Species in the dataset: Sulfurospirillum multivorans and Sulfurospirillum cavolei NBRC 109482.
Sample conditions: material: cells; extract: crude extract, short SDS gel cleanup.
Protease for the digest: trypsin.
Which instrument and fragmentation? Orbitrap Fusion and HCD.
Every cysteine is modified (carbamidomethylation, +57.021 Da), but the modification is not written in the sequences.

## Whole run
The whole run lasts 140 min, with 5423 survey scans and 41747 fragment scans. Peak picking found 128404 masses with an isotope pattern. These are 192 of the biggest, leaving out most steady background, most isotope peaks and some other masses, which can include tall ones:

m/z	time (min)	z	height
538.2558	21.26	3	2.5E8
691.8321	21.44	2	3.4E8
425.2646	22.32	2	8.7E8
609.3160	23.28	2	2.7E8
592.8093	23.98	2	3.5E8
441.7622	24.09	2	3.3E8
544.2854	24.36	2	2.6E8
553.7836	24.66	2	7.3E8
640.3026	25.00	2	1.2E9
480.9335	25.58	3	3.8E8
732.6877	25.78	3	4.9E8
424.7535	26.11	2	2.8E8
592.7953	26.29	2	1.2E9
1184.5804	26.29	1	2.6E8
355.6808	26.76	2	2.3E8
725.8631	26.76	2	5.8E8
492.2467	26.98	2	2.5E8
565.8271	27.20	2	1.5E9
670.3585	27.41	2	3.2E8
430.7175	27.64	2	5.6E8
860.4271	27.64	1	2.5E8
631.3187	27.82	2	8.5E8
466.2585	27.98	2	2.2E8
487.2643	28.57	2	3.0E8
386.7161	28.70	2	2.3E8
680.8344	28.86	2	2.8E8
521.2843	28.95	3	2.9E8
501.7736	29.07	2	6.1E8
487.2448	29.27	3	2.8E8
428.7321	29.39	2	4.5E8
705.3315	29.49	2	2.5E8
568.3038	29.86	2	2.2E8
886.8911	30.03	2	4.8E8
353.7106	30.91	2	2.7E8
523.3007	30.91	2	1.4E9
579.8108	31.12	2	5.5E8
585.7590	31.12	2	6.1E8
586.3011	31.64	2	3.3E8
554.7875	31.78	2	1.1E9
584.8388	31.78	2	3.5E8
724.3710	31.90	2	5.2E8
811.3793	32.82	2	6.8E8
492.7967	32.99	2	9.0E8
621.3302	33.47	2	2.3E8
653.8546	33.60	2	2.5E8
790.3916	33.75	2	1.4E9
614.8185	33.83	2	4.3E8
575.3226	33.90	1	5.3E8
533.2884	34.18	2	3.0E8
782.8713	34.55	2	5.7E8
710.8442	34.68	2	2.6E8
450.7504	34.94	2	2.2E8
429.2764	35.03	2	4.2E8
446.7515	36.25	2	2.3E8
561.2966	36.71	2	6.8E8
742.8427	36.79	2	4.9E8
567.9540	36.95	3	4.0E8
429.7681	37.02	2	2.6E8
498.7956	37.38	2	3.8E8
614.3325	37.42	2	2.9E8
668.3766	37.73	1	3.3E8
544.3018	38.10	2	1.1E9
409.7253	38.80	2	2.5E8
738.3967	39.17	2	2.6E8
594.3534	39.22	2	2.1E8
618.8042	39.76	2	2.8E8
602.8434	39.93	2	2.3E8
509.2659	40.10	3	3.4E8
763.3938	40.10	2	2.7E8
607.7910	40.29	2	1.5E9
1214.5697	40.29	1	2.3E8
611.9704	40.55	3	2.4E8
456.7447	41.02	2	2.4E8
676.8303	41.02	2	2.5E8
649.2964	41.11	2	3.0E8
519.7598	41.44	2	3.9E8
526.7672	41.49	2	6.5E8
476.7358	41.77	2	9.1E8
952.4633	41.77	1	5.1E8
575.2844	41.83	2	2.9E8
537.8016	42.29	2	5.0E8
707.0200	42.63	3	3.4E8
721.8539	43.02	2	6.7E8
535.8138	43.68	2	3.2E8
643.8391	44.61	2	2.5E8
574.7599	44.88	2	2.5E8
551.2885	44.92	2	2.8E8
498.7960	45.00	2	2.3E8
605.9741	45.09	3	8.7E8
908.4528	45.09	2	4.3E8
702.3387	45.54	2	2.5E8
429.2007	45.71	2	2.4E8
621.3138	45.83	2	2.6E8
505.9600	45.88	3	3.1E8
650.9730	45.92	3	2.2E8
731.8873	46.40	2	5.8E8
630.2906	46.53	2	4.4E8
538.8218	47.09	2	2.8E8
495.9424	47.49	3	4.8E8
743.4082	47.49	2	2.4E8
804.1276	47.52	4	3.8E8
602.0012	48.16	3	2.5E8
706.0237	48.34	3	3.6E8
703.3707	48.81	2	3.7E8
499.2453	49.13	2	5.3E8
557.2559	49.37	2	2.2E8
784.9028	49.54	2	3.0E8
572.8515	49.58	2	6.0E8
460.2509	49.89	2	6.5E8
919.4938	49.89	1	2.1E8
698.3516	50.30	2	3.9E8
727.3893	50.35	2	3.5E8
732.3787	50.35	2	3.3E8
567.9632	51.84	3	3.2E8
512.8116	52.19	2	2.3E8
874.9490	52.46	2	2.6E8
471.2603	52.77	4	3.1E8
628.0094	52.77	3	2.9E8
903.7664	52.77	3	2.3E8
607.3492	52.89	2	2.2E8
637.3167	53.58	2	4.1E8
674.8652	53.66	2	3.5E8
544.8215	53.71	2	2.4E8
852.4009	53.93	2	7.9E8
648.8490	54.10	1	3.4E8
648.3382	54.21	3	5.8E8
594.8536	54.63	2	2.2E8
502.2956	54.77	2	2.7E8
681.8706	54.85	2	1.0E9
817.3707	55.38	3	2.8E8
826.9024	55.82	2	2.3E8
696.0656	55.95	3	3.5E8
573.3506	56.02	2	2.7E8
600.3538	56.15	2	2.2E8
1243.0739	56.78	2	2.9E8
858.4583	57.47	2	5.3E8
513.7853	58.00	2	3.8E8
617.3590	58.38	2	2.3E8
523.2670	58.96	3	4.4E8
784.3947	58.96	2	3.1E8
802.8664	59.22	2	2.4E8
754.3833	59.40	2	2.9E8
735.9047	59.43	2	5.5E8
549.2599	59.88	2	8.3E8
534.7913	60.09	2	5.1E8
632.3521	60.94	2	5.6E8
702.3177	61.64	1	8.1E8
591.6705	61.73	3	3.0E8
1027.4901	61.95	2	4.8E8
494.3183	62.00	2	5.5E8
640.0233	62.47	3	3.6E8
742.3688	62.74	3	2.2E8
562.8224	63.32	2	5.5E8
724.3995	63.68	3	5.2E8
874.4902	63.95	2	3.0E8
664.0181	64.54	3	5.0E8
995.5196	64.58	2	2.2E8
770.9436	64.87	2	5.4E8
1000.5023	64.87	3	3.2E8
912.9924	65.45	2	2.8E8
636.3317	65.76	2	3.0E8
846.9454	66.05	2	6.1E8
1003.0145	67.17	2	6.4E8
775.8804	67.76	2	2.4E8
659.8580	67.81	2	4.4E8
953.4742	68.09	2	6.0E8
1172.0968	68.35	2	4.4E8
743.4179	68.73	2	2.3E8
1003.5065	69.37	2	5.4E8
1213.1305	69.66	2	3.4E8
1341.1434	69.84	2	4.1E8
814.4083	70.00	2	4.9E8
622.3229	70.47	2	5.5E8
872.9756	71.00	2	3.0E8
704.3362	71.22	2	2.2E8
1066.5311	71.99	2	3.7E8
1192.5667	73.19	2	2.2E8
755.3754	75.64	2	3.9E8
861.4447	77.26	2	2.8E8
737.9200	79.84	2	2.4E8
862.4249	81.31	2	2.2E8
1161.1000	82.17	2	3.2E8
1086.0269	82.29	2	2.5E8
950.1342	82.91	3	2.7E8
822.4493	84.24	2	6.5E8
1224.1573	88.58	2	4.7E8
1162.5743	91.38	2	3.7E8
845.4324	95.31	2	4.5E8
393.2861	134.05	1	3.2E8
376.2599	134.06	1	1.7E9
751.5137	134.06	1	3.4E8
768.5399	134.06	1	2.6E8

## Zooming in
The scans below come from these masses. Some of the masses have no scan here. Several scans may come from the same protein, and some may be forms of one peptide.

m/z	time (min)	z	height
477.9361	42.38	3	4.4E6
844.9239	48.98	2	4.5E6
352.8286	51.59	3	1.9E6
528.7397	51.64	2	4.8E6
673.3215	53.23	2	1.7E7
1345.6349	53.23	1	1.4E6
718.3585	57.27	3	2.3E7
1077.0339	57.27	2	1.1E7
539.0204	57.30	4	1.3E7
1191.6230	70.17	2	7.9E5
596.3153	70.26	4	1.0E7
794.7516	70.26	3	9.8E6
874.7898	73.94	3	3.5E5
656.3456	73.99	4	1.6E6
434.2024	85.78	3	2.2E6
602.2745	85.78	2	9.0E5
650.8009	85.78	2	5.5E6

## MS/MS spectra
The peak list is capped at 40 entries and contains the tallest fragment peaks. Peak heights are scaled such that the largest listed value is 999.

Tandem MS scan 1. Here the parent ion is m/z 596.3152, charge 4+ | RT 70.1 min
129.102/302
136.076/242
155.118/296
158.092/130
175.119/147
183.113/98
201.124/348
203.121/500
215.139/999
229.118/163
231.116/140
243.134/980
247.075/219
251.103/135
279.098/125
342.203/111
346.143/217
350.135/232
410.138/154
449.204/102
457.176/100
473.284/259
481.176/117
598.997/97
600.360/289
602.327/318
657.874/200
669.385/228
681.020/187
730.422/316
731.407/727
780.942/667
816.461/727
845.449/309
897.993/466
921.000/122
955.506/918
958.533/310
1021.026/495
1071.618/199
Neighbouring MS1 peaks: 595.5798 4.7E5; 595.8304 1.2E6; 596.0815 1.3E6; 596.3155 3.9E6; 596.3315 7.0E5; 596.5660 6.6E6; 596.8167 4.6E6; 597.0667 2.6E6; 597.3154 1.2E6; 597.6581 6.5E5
Ion assignments:
215.139: a2
243.134: b2
955.506: y16 2+
731.407: y12 2+
816.461: y14 2+
780.942: y13 2+
203.121: internal VM-CO
1021.026: y17 2+
897.993: y15 2+
201.124: internal EV-CO
602.327: y5
730.422: y6
958.533: y8
845.449: y7
600.360: y10 2+
473.284: y4
136.076: Imm-Y
350.135: internal DYA
247.075: internal MD
346.143: internal VMD
657.874: y11 2+
1071.618: y9
681.020: y17 3+
229.118: internal EV
410.138: internal MDY
175.119: y1
231.116: internal VM
251.103: internal DY-CO
158.092: y1-NH3
279.098: internal DY
481.176: internal MDYA
342.203: b3
449.204: internal DYAV
598.997: y15 3+
ID: IEVMDYAVFDKLLDKEAVQR, 99%
Protein: Pyruvate-ferredoxin/flavodoxin oxidoreductase (por, A0AA86AQI5)

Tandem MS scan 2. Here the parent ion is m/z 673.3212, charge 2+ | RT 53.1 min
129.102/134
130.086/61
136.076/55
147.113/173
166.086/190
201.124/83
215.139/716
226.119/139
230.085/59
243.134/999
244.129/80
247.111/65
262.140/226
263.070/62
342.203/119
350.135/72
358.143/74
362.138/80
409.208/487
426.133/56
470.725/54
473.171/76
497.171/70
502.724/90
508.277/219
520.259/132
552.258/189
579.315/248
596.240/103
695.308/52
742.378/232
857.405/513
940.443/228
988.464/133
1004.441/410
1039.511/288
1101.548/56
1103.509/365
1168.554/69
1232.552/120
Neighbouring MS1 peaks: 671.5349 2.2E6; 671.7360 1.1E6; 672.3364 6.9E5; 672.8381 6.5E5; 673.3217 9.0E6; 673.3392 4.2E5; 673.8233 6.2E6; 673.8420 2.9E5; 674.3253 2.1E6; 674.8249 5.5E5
Relative to scan 1, this peptide measures about 1036.60 Da lighter. Recurring here: that scan's b2 and b3. Moved by the same mass, divided by the ion's charge: scan 1's y17 2+ to 502.724 (y8 2+ here).
Ion assignments:
243.134: b2
215.139: a2
857.405: y7
409.208: y3
1004.441: y8
1103.509: y9
1039.511: y9-CH4SO
579.315: y5
742.378: y6
940.443: y8-CH4SO
262.140: y2
508.277: y4
552.258: y9 2+
147.113: y1
129.102: y1-H2O
520.259: y9-CH4SO 2+
1232.552: y10
342.203: b3
502.724: y8 2+
362.138: internal VM(ox)D
244.129: y2-H2O
350.135: internal DYA
497.171: internal M(ox)DYA
1168.554: y10-CH4SO
247.111: internal VM(ox)
263.070: internal M(ox)D
130.086: y1-NH3
426.133: internal M(ox)DY
136.076: Imm-Y
470.725: y8-CH4SO 2+
ID: IEVM(ox)DYAVFDK, 99%
Protein: Pyruvate-ferredoxin/flavodoxin oxidoreductase (por, A0AA86AQI5)

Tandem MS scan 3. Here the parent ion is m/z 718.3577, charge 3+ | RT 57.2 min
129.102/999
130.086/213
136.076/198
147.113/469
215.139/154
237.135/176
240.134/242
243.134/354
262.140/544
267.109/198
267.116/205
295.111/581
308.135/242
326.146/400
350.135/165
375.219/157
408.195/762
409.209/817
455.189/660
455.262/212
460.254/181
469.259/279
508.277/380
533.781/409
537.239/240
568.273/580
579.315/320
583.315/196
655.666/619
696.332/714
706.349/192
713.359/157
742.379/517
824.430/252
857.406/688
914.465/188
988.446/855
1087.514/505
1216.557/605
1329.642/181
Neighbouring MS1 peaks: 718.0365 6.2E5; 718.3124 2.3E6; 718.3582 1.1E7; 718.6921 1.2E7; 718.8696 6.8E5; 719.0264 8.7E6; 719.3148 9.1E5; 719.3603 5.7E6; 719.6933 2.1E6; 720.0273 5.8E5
Relative to scan 2, this peptide measures about 807.42 Da heavier. Recurring here: scan 2's y1, y2, y3, y4, y5, y6 and y7.
Ion assignments:
129.102: y1-H2O
988.446: y8
409.209: y3
696.332: b6
857.406: y7
455.189: b4
655.666: y16 3+
1216.557: y10
568.273: b5
262.140: y2
742.379: y6
1087.514: y9
147.113: y1
533.781: b9 2+
326.146: b3
508.277: y4
243.134: internal EI
579.315: y5
469.259: b8 2+
824.430: b7
308.135: b3-H2O
130.086: y1-NH3
136.076: Imm-Y
267.109: internal HE
583.315: b10 2+
706.349: b12 2+
914.465: y15 2+
460.254: b8-H2O 2+
1329.642: y11
350.135: internal DYA
215.139: internal EI-CO
ID: TSHEIQKIEVMDYAVFDK, 99%
Protein: Pyruvate-ferredoxin/flavodoxin oxidoreductase (por, A0AA86AQI5)

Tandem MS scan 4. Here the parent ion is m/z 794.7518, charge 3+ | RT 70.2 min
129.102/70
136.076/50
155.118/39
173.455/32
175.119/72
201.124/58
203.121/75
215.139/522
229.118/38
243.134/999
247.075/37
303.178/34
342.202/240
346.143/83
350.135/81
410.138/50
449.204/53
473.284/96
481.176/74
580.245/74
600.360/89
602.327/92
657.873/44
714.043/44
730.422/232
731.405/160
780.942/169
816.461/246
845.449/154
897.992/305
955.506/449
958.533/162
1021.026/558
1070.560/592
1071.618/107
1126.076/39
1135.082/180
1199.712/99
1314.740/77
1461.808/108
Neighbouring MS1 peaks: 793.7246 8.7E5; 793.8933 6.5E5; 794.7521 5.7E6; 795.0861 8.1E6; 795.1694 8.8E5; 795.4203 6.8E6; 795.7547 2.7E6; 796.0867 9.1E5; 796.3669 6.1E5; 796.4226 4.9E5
Same neutral mass as scan 1, at another charge and at about the same time. Shared peaks include scan 1's y10 2+, y11 2+, y12 2+, y13 2+, y14 2+, y15 2+, y16 2+ and y17 2+.
Ion assignments:
243.134: b2
1070.560: y18 2+
1021.026: y17 2+
215.139: a2
955.506: y16 2+
897.992: y15 2+
816.461: y14 2+
342.202: b3
730.422: y6
1135.082: y19 2+
780.942: y13 2+
958.533: y8
731.405: y12 2+
845.449: y7
1461.808: y12
1071.618: y9
1199.712: y10
473.284: y4
602.327: y5
600.360: y10 2+
346.143: internal VMD
350.135: internal DYA
1314.740: y11
481.176: internal MDYA
175.119: y1
201.124: internal EV-CO
449.204: internal DYAV
136.076: Imm-Y
410.138: internal MDY
714.043: y18 3+
657.873: y11 2+
1126.076: y19-H2O 2+
229.118: internal EV
247.075: internal MD
303.178: y2
ID: IEVMDYAVFDKLLDKEAVQR, 99%
Protein: Pyruvate-ferredoxin/flavodoxin oxidoreductase (por, A0AA86AQI5)

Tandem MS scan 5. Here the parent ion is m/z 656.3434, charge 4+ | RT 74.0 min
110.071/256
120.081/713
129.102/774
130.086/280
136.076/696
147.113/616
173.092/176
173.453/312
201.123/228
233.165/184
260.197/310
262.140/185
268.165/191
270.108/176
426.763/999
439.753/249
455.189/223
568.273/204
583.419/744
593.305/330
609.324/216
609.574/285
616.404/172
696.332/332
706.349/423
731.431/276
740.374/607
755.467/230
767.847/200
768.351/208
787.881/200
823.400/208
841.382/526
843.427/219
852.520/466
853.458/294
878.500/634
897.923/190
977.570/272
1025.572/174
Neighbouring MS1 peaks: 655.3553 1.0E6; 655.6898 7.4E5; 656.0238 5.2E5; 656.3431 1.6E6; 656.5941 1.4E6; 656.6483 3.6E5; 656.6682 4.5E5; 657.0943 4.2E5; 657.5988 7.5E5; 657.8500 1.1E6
Against scan 3, the neutral mass is about 469.29 Da heavier. The peaks in common include that scan's b4, b5, b6, b12 2+, y1 and y2. Moved by the same mass: that scan's y3 to 878.500 (y7 here), y4 to 977.570 (y8 here).
Ion assignments:
129.102: y1-H2O
120.081: Imm-F
136.076: Imm-Y
878.500: y7
147.113: y1
706.349: b12 2+
696.332: b6
609.574: y20 4+ M+1
130.086: y1-NH3
731.431: y6
977.570: y8
110.071: Imm-H
439.753: y7 2+
455.189: b4
843.427: y14 2+
609.324: y20 4+
823.400: b14 2+
568.273: b5
787.881: b13 2+
262.140: y2
616.404: y5
ID: TSHEIQKIEVMDYAVFDKLLDK, 99%
Protein: Pyruvate-ferredoxin/flavodoxin oxidoreductase (por, A0AA86AQI5)

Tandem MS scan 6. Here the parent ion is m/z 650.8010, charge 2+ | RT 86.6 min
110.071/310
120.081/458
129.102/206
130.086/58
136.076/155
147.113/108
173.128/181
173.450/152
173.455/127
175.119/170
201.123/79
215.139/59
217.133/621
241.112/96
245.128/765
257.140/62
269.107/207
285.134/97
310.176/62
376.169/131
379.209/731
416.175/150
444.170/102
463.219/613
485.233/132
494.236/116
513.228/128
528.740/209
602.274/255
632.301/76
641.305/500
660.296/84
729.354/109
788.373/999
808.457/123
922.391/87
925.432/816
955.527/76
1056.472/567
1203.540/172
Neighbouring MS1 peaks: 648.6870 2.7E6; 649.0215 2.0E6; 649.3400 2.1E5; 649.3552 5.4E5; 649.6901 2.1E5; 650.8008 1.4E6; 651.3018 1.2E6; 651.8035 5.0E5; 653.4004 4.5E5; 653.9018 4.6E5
Ion assignments:
788.373: y6
925.432: y7
245.128: b2
379.209: y3
217.133: a2
463.219: y7 2+
1056.472: y8
641.305: y5
120.081: Imm-F
110.071: Imm-H
602.274: y9 2+
528.740: y8 2+
269.107: internal MH
1203.540: y9
175.119: y1
416.175: internal FMH
485.233: a4
376.169: b3
513.228: b4
494.236: y4
285.134: internal HF
241.112: internal MH-CO
922.391: b7
660.296: b5
632.301: a5
257.140: internal HF-CO
ID: PFMHFFDGFR, 99%
Protein: Pyruvate-ferredoxin/flavodoxin oxidoreductase (por, A0AA86AQI5)

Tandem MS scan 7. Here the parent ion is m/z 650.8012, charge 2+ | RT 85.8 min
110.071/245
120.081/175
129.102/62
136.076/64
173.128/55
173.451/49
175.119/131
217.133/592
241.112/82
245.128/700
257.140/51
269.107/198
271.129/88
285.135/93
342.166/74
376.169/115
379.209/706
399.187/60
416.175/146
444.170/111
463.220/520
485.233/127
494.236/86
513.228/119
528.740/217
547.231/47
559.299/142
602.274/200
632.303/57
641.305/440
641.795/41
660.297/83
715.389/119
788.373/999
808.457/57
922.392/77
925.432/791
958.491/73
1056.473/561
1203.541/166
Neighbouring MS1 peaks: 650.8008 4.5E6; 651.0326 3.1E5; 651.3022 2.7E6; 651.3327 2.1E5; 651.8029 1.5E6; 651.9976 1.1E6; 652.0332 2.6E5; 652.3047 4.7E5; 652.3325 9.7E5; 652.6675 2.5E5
The same precursor as scan 6. The peaks in common include that scan's y5, y6, y7, y7 2+, y8, y8 2+, y9 and y9 2+.
Ion assignments:
788.373: y6
925.432: y7
379.209: y3
245.128: b2
217.133: a2
1056.473: y8
463.220: y7 2+
641.305: y5
110.071: Imm-H
528.740: y8 2+
602.274: y9 2+
269.107: internal MH
120.081: Imm-F
1203.541: y9
416.175: internal FMH
175.119: y1
485.233: a4
513.228: b4
376.169: b3
285.135: internal HF
494.236: y4
660.297: b5
241.112: internal MH-CO
922.392: b7
632.303: a5
257.140: internal HF-CO
547.231: internal HFFD
641.795: p-H2O 2+
ID: PFMHFFDGFR, 99%
Protein: Pyruvate-ferredoxin/flavodoxin oxidoreductase (por, A0AA86AQI5)

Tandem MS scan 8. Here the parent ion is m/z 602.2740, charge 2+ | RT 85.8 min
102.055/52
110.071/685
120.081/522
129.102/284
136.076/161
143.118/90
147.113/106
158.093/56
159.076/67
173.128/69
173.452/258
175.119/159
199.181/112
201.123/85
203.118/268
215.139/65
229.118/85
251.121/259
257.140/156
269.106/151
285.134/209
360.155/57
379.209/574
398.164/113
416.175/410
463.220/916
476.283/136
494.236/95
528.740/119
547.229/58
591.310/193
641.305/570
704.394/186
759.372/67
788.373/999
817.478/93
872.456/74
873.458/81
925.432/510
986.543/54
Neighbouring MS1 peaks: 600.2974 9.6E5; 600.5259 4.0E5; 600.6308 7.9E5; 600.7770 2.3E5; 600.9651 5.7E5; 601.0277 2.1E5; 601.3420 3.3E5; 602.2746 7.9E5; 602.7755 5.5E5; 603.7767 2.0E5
Compared with scan 6, this peptide measures about 97.05 Da lighter. The two peak together, so the shorter may have broken off the longer in the ion source. Shared peaks include scan 6's y1, y3, y4, y5, y6, y7, y7 2+ and y8 2+. Moved by the same mass: scan 6's b4 to 416.175 (b3 here).
Ion assignments:
788.373: y6
463.220: y7 2+
110.071: Imm-H
379.209: y3
641.305: y5
120.081: Imm-F
925.432: y7
416.175: b3
251.121: a2
285.134: internal HF
175.119: y1
257.140: internal HF-CO
269.106: internal MH
528.740: y8 2+
398.164: b3-H2O
494.236: y4
547.229: internal HFFD
158.093: y1-NH3
ID: FMHFFDGFR, 99%
Protein: Pyruvate-ferredoxin/flavodoxin oxidoreductase (por, A0AA86AQI5)

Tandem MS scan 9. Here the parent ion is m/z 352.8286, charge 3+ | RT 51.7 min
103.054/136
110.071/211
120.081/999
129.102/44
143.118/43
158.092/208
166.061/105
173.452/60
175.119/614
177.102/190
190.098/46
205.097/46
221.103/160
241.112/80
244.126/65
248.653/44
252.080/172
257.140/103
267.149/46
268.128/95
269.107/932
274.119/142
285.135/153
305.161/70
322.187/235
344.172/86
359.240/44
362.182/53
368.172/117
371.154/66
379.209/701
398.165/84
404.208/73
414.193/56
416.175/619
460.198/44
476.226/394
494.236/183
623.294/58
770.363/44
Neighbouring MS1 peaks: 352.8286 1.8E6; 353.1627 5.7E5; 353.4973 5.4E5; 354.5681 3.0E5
Against scan 8, this peptide measures about 147.07 Da lighter. Shared peaks include that scan's y1, y3 and y4. Moved by the same mass: scan 8's b3 to 269.107 (b2 here).
Ion assignments:
120.081: Imm-F
269.107: b2
379.209: y3
416.175: b3
175.119: y1
476.226: y4-H2O
322.187: y2
110.071: Imm-H
158.092: y1-NH3
177.102: internal GF-CO
494.236: y4
285.135: internal HF
257.140: internal HF-CO
398.165: b3-H2O
241.112: a2
305.161: y2-NH3
623.294: y5-H2O
362.182: y3-NH3
205.097: internal GF
770.363: y6-H2O
ID: MHFFDGFR, 99%
Protein: Pyruvate-ferredoxin/flavodoxin oxidoreductase (por, A0AA86AQI5)

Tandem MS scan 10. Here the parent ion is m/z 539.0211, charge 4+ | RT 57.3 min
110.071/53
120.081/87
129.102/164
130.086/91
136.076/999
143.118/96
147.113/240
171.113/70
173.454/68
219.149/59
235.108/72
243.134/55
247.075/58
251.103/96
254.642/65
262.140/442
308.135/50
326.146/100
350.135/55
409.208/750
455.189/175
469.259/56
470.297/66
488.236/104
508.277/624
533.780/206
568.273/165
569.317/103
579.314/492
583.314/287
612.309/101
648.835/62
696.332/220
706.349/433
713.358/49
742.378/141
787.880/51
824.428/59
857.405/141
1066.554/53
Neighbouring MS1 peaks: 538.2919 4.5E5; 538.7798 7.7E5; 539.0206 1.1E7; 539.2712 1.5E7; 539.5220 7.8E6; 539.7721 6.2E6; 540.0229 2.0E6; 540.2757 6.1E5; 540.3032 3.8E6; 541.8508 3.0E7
The same neutral mass as scan 3, in a different charge state and at about the same time. The peaks in common include that scan's b12 2+, y1, y2, y3, y4, y5, y6 and y7.
Ion assignments:
136.076: Imm-Y
409.208: y3
508.277: y4
579.314: y5
262.140: y2
706.349: b12 2+
583.314: b10 2+
147.113: y1
696.332: b6
533.780: b9 2+
455.189: b4
568.273: b5
129.102: y1-H2O
742.378: y6
857.405: y7
326.146: b3
143.118: internal AV-CO
130.086: y1-NH3
120.081: Imm-F
235.108: internal YA
171.113: internal AV
470.297: internal KIEV
254.642: y4 2+
648.835: b11 2+
824.428: b7
247.075: internal MD
469.259: b8 2+
350.135: internal DYA
243.134: internal EI
110.071: Imm-H
1066.554: b9
787.880: b13 2+
308.135: b3-H2O
ID: TSHEIQKIEVMDYAVFDK, 99%
Protein: Pyruvate-ferredoxin/flavodoxin oxidoreductase (por, A0AA86AQI5)

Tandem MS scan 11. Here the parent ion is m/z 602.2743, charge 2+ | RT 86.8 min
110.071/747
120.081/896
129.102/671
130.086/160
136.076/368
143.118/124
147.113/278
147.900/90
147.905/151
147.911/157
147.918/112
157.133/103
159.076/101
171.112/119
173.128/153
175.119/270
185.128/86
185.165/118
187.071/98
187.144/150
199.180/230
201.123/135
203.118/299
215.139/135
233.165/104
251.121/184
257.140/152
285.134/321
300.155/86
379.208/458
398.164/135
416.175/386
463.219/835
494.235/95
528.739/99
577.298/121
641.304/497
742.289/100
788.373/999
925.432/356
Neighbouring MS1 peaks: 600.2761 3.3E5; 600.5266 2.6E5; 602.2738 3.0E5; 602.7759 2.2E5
Same precursor as scan 8. Shared peaks include scan 8's y1, y3, y4, y5, y6, y7, y7 2+ and y8 2+.
Ion assignments:
788.373: y6
120.081: Imm-F
463.219: y7 2+
110.071: Imm-H
641.304: y5
379.208: y3
416.175: b3
925.432: y7
285.134: internal HF
175.119: y1
251.121: a2
257.140: internal HF-CO
398.164: b3-H2O
528.739: y8 2+
494.235: y4
ID: FMHFFDGFR, 99%
Protein: Pyruvate-ferredoxin/flavodoxin oxidoreductase (por, A0AA86AQI5)

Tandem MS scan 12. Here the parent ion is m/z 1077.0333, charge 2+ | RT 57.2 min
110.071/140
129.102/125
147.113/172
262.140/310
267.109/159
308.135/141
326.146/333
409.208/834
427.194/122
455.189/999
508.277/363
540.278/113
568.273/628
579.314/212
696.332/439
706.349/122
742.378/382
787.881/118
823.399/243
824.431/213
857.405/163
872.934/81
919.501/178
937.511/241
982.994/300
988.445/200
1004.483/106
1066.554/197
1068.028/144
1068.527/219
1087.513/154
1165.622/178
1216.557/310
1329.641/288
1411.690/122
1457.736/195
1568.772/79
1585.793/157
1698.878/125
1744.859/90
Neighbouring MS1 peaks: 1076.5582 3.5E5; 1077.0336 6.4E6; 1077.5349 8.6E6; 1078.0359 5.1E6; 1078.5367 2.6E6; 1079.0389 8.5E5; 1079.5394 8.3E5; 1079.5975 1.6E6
The same neutral mass as scan 3, at another charge and at about the same time. Shared peaks include scan 3's y4, y5, y6, y7, y8, y9, y10 and y11.
Ion assignments:
455.189: b4
409.208: y3
568.273: b5
696.332: b6
742.378: y6
508.277: y4
326.146: b3
1216.557: y10
262.140: y2
982.994: y16 2+
1329.641: y11
823.399: b14 2+
937.511: b8
1068.527: p-NH3 2+
824.431: b7
579.314: y5
988.445: y8
1066.554: b9
1457.736: y12
1165.622: b10
919.501: b8-H2O
147.113: y1
857.405: y7
267.109: internal HE
1585.793: y13
1087.513: y9
1068.028: p-H2O 2+
308.135: b3-H2O
110.071: Imm-H
129.102: y1-H2O
1698.878: y14
427.194: a4
706.349: b12 2+
1411.690: b12
787.881: b13 2+
540.278: a5
1744.859: b15
872.934: b15 2+
1568.772: y13-NH3
ID: TSHEIQKIEVMDYAVFDK, 99%
Protein: Pyruvate-ferredoxin/flavodoxin oxidoreductase (por, A0AA86AQI5)

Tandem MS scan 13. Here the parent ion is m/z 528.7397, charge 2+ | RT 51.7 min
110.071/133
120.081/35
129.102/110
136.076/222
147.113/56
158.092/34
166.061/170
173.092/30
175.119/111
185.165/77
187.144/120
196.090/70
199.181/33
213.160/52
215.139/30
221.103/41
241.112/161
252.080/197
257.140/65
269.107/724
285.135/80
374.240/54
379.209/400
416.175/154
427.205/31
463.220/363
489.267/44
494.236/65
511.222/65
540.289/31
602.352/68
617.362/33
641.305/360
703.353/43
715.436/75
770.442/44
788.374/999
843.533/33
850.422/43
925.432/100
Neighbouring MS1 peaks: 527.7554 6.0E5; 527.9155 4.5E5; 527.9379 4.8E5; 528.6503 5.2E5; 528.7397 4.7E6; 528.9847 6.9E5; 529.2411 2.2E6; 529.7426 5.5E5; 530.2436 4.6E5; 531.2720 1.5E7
Same neutral mass as scan 9, at another charge and at about the same time. The peaks in common include that scan's b2, b3, y1, y3 and y4.
Ion assignments:
788.374: y6
269.107: b2
379.209: y3
463.220: y7 2+
641.305: y5
241.112: a2
416.175: b3
110.071: Imm-H
175.119: y1
925.432: y7
285.135: internal HF
494.236: y4
257.140: internal HF-CO
120.081: Imm-F
158.092: y1-NH3
ID: MHFFDGFR, 99%
Protein: Pyruvate-ferredoxin/flavodoxin oxidoreductase (por, A0AA86AQI5)

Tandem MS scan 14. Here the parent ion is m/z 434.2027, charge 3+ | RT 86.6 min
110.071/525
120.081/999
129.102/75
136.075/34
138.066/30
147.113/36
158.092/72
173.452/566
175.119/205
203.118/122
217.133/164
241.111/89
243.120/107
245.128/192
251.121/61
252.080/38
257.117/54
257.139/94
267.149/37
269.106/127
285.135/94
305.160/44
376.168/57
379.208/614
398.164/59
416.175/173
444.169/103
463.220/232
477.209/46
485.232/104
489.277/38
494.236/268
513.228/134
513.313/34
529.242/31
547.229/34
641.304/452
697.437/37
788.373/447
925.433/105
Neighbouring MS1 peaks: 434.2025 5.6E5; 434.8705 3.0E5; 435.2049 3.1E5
Same neutral mass as scan 6, in a different charge state and at about the same time. Recurring here: scan 6's b4, y1, y3, y4, y5, y6, y7 and y7 2+.
Ion assignments:
120.081: Imm-F
379.208: y3
110.071: Imm-H
641.304: y5
788.373: y6
494.236: y4
463.220: y7 2+
175.119: y1
245.128: b2
416.175: internal FMH
217.133: a2
513.228: b4
269.106: internal MH
925.433: y7
485.232: a4
257.139: internal HF-CO
285.135: internal HF
241.111: internal MH-CO
158.092: y1-NH3
376.168: b3
257.117: b4 2+
477.209: y4-NH3
305.160: y2-NH3
547.229: internal HFFD
ID: PFMHFFDGFR, 99%
Protein: Pyruvate-ferredoxin/flavodoxin oxidoreductase (por, A0AA86AQI5)

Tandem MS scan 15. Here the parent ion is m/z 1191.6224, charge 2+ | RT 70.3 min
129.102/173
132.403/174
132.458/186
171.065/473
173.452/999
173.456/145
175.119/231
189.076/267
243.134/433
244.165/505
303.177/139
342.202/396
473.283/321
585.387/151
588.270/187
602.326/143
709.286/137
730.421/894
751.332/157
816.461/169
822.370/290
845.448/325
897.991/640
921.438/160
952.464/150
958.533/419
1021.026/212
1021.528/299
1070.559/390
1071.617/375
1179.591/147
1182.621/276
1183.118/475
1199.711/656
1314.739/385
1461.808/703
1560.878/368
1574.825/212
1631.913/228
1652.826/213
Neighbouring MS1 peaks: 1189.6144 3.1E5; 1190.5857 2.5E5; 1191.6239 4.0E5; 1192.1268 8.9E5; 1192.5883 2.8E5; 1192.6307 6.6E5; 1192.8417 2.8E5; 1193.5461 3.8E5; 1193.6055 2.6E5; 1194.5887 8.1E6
The same neutral mass as scan 1, at another charge and at about the same time. Shared peaks include scan 1's y5, y6, y7, y8, y9, y14 2+, y15 2+ and y17 2+.
Ion assignments:
730.421: y6
1461.808: y12
1199.711: y10
897.991: y15 2+
1183.118: p-NH3 2+
243.134: b2
958.533: y8
342.202: b3
1070.559: y18 2+
1314.739: y11
1071.617: y9
1560.878: y13
845.448: y7
473.283: y4
1021.528: y17 2+ M+1
822.370: b7
1182.621: p-H2O 2+
175.119: y1
1631.913: y14
1652.826: b14
1021.026: y17 2+
588.270: b5
816.461: y14 2+
921.438: b8
751.332: b6
602.326: y5
303.177: y2
ID: IEVMDYAVFDKLLDKEAVQR, 99%
Protein: Pyruvate-ferredoxin/flavodoxin oxidoreductase (por, A0AA86AQI5)

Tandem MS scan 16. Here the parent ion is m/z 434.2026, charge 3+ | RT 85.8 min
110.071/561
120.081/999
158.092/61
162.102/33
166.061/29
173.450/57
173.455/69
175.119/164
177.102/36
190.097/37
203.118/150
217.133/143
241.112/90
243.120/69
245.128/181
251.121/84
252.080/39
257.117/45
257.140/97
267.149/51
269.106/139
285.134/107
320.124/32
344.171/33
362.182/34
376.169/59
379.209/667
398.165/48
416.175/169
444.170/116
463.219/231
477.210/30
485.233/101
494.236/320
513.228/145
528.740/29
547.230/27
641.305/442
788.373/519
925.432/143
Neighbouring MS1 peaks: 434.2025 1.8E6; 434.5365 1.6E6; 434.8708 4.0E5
Same precursor as scan 14. Shared peaks include scan 14's b4 2+, y1, y3, y4, y5, y6, y7 and y7 2+.
Ion assignments:
120.081: Imm-F
379.209: y3
110.071: Imm-H
788.373: y6
641.305: y5
494.236: y4
463.219: y7 2+
245.128: b2
416.175: internal FMH
175.119: y1
513.228: b4
217.133: a2
925.432: y7
269.106: internal MH
285.134: internal HF
485.233: a4
257.140: internal HF-CO
241.112: internal MH-CO
158.092: y1-NH3
376.169: b3
257.117: b4 2+
362.182: y3-NH3
320.124: internal FDG
477.210: y4-NH3
528.740: y8 2+
547.230: internal HFFD
ID: PFMHFFDGFR, 99%
Protein: Pyruvate-ferredoxin/flavodoxin oxidoreductase (por, A0AA86AQI5)

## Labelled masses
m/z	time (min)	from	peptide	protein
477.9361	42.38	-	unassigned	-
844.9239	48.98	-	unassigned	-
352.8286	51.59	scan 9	MHFFDGFR	por
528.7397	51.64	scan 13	MHFFDGFR	por
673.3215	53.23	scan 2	IEVM(ox)DYAVFDK	por
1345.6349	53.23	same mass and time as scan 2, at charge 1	IEVM(ox)DYAVFDK	por
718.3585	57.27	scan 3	TSHEIQKIEVMDYAVFDK	por
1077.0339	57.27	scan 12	TSHEIQKIEVMDYAVFDK	por
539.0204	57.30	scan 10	TSHEIQKIEVMDYAVFDK	por
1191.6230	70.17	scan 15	IEVMDYAVFDKLLDKEAVQR	por
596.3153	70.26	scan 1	IEVMDYAVFDKLLDKEAVQR	por
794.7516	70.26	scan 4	IEVMDYAVFDKLLDKEAVQR	por
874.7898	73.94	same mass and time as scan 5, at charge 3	TSHEIQKIEVMDYAVFDKLLDK	por
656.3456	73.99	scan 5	TSHEIQKIEVMDYAVFDKLLDK	por
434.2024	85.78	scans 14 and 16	PFMHFFDGFR	por
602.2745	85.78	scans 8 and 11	FMHFFDGFR	por
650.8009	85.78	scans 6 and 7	PFMHFFDGFR	por

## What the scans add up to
- Scans 1, 2, 3, 4, 5, 6, 7, 8, 9, 10, 11, 12, 13, 14, 15 and 16: 7 peptides of Pyruvate-ferredoxin/flavodoxin oxidoreductase (por, A0AA86AQI5). These scans cover residues 166-202 of its 1187 residues.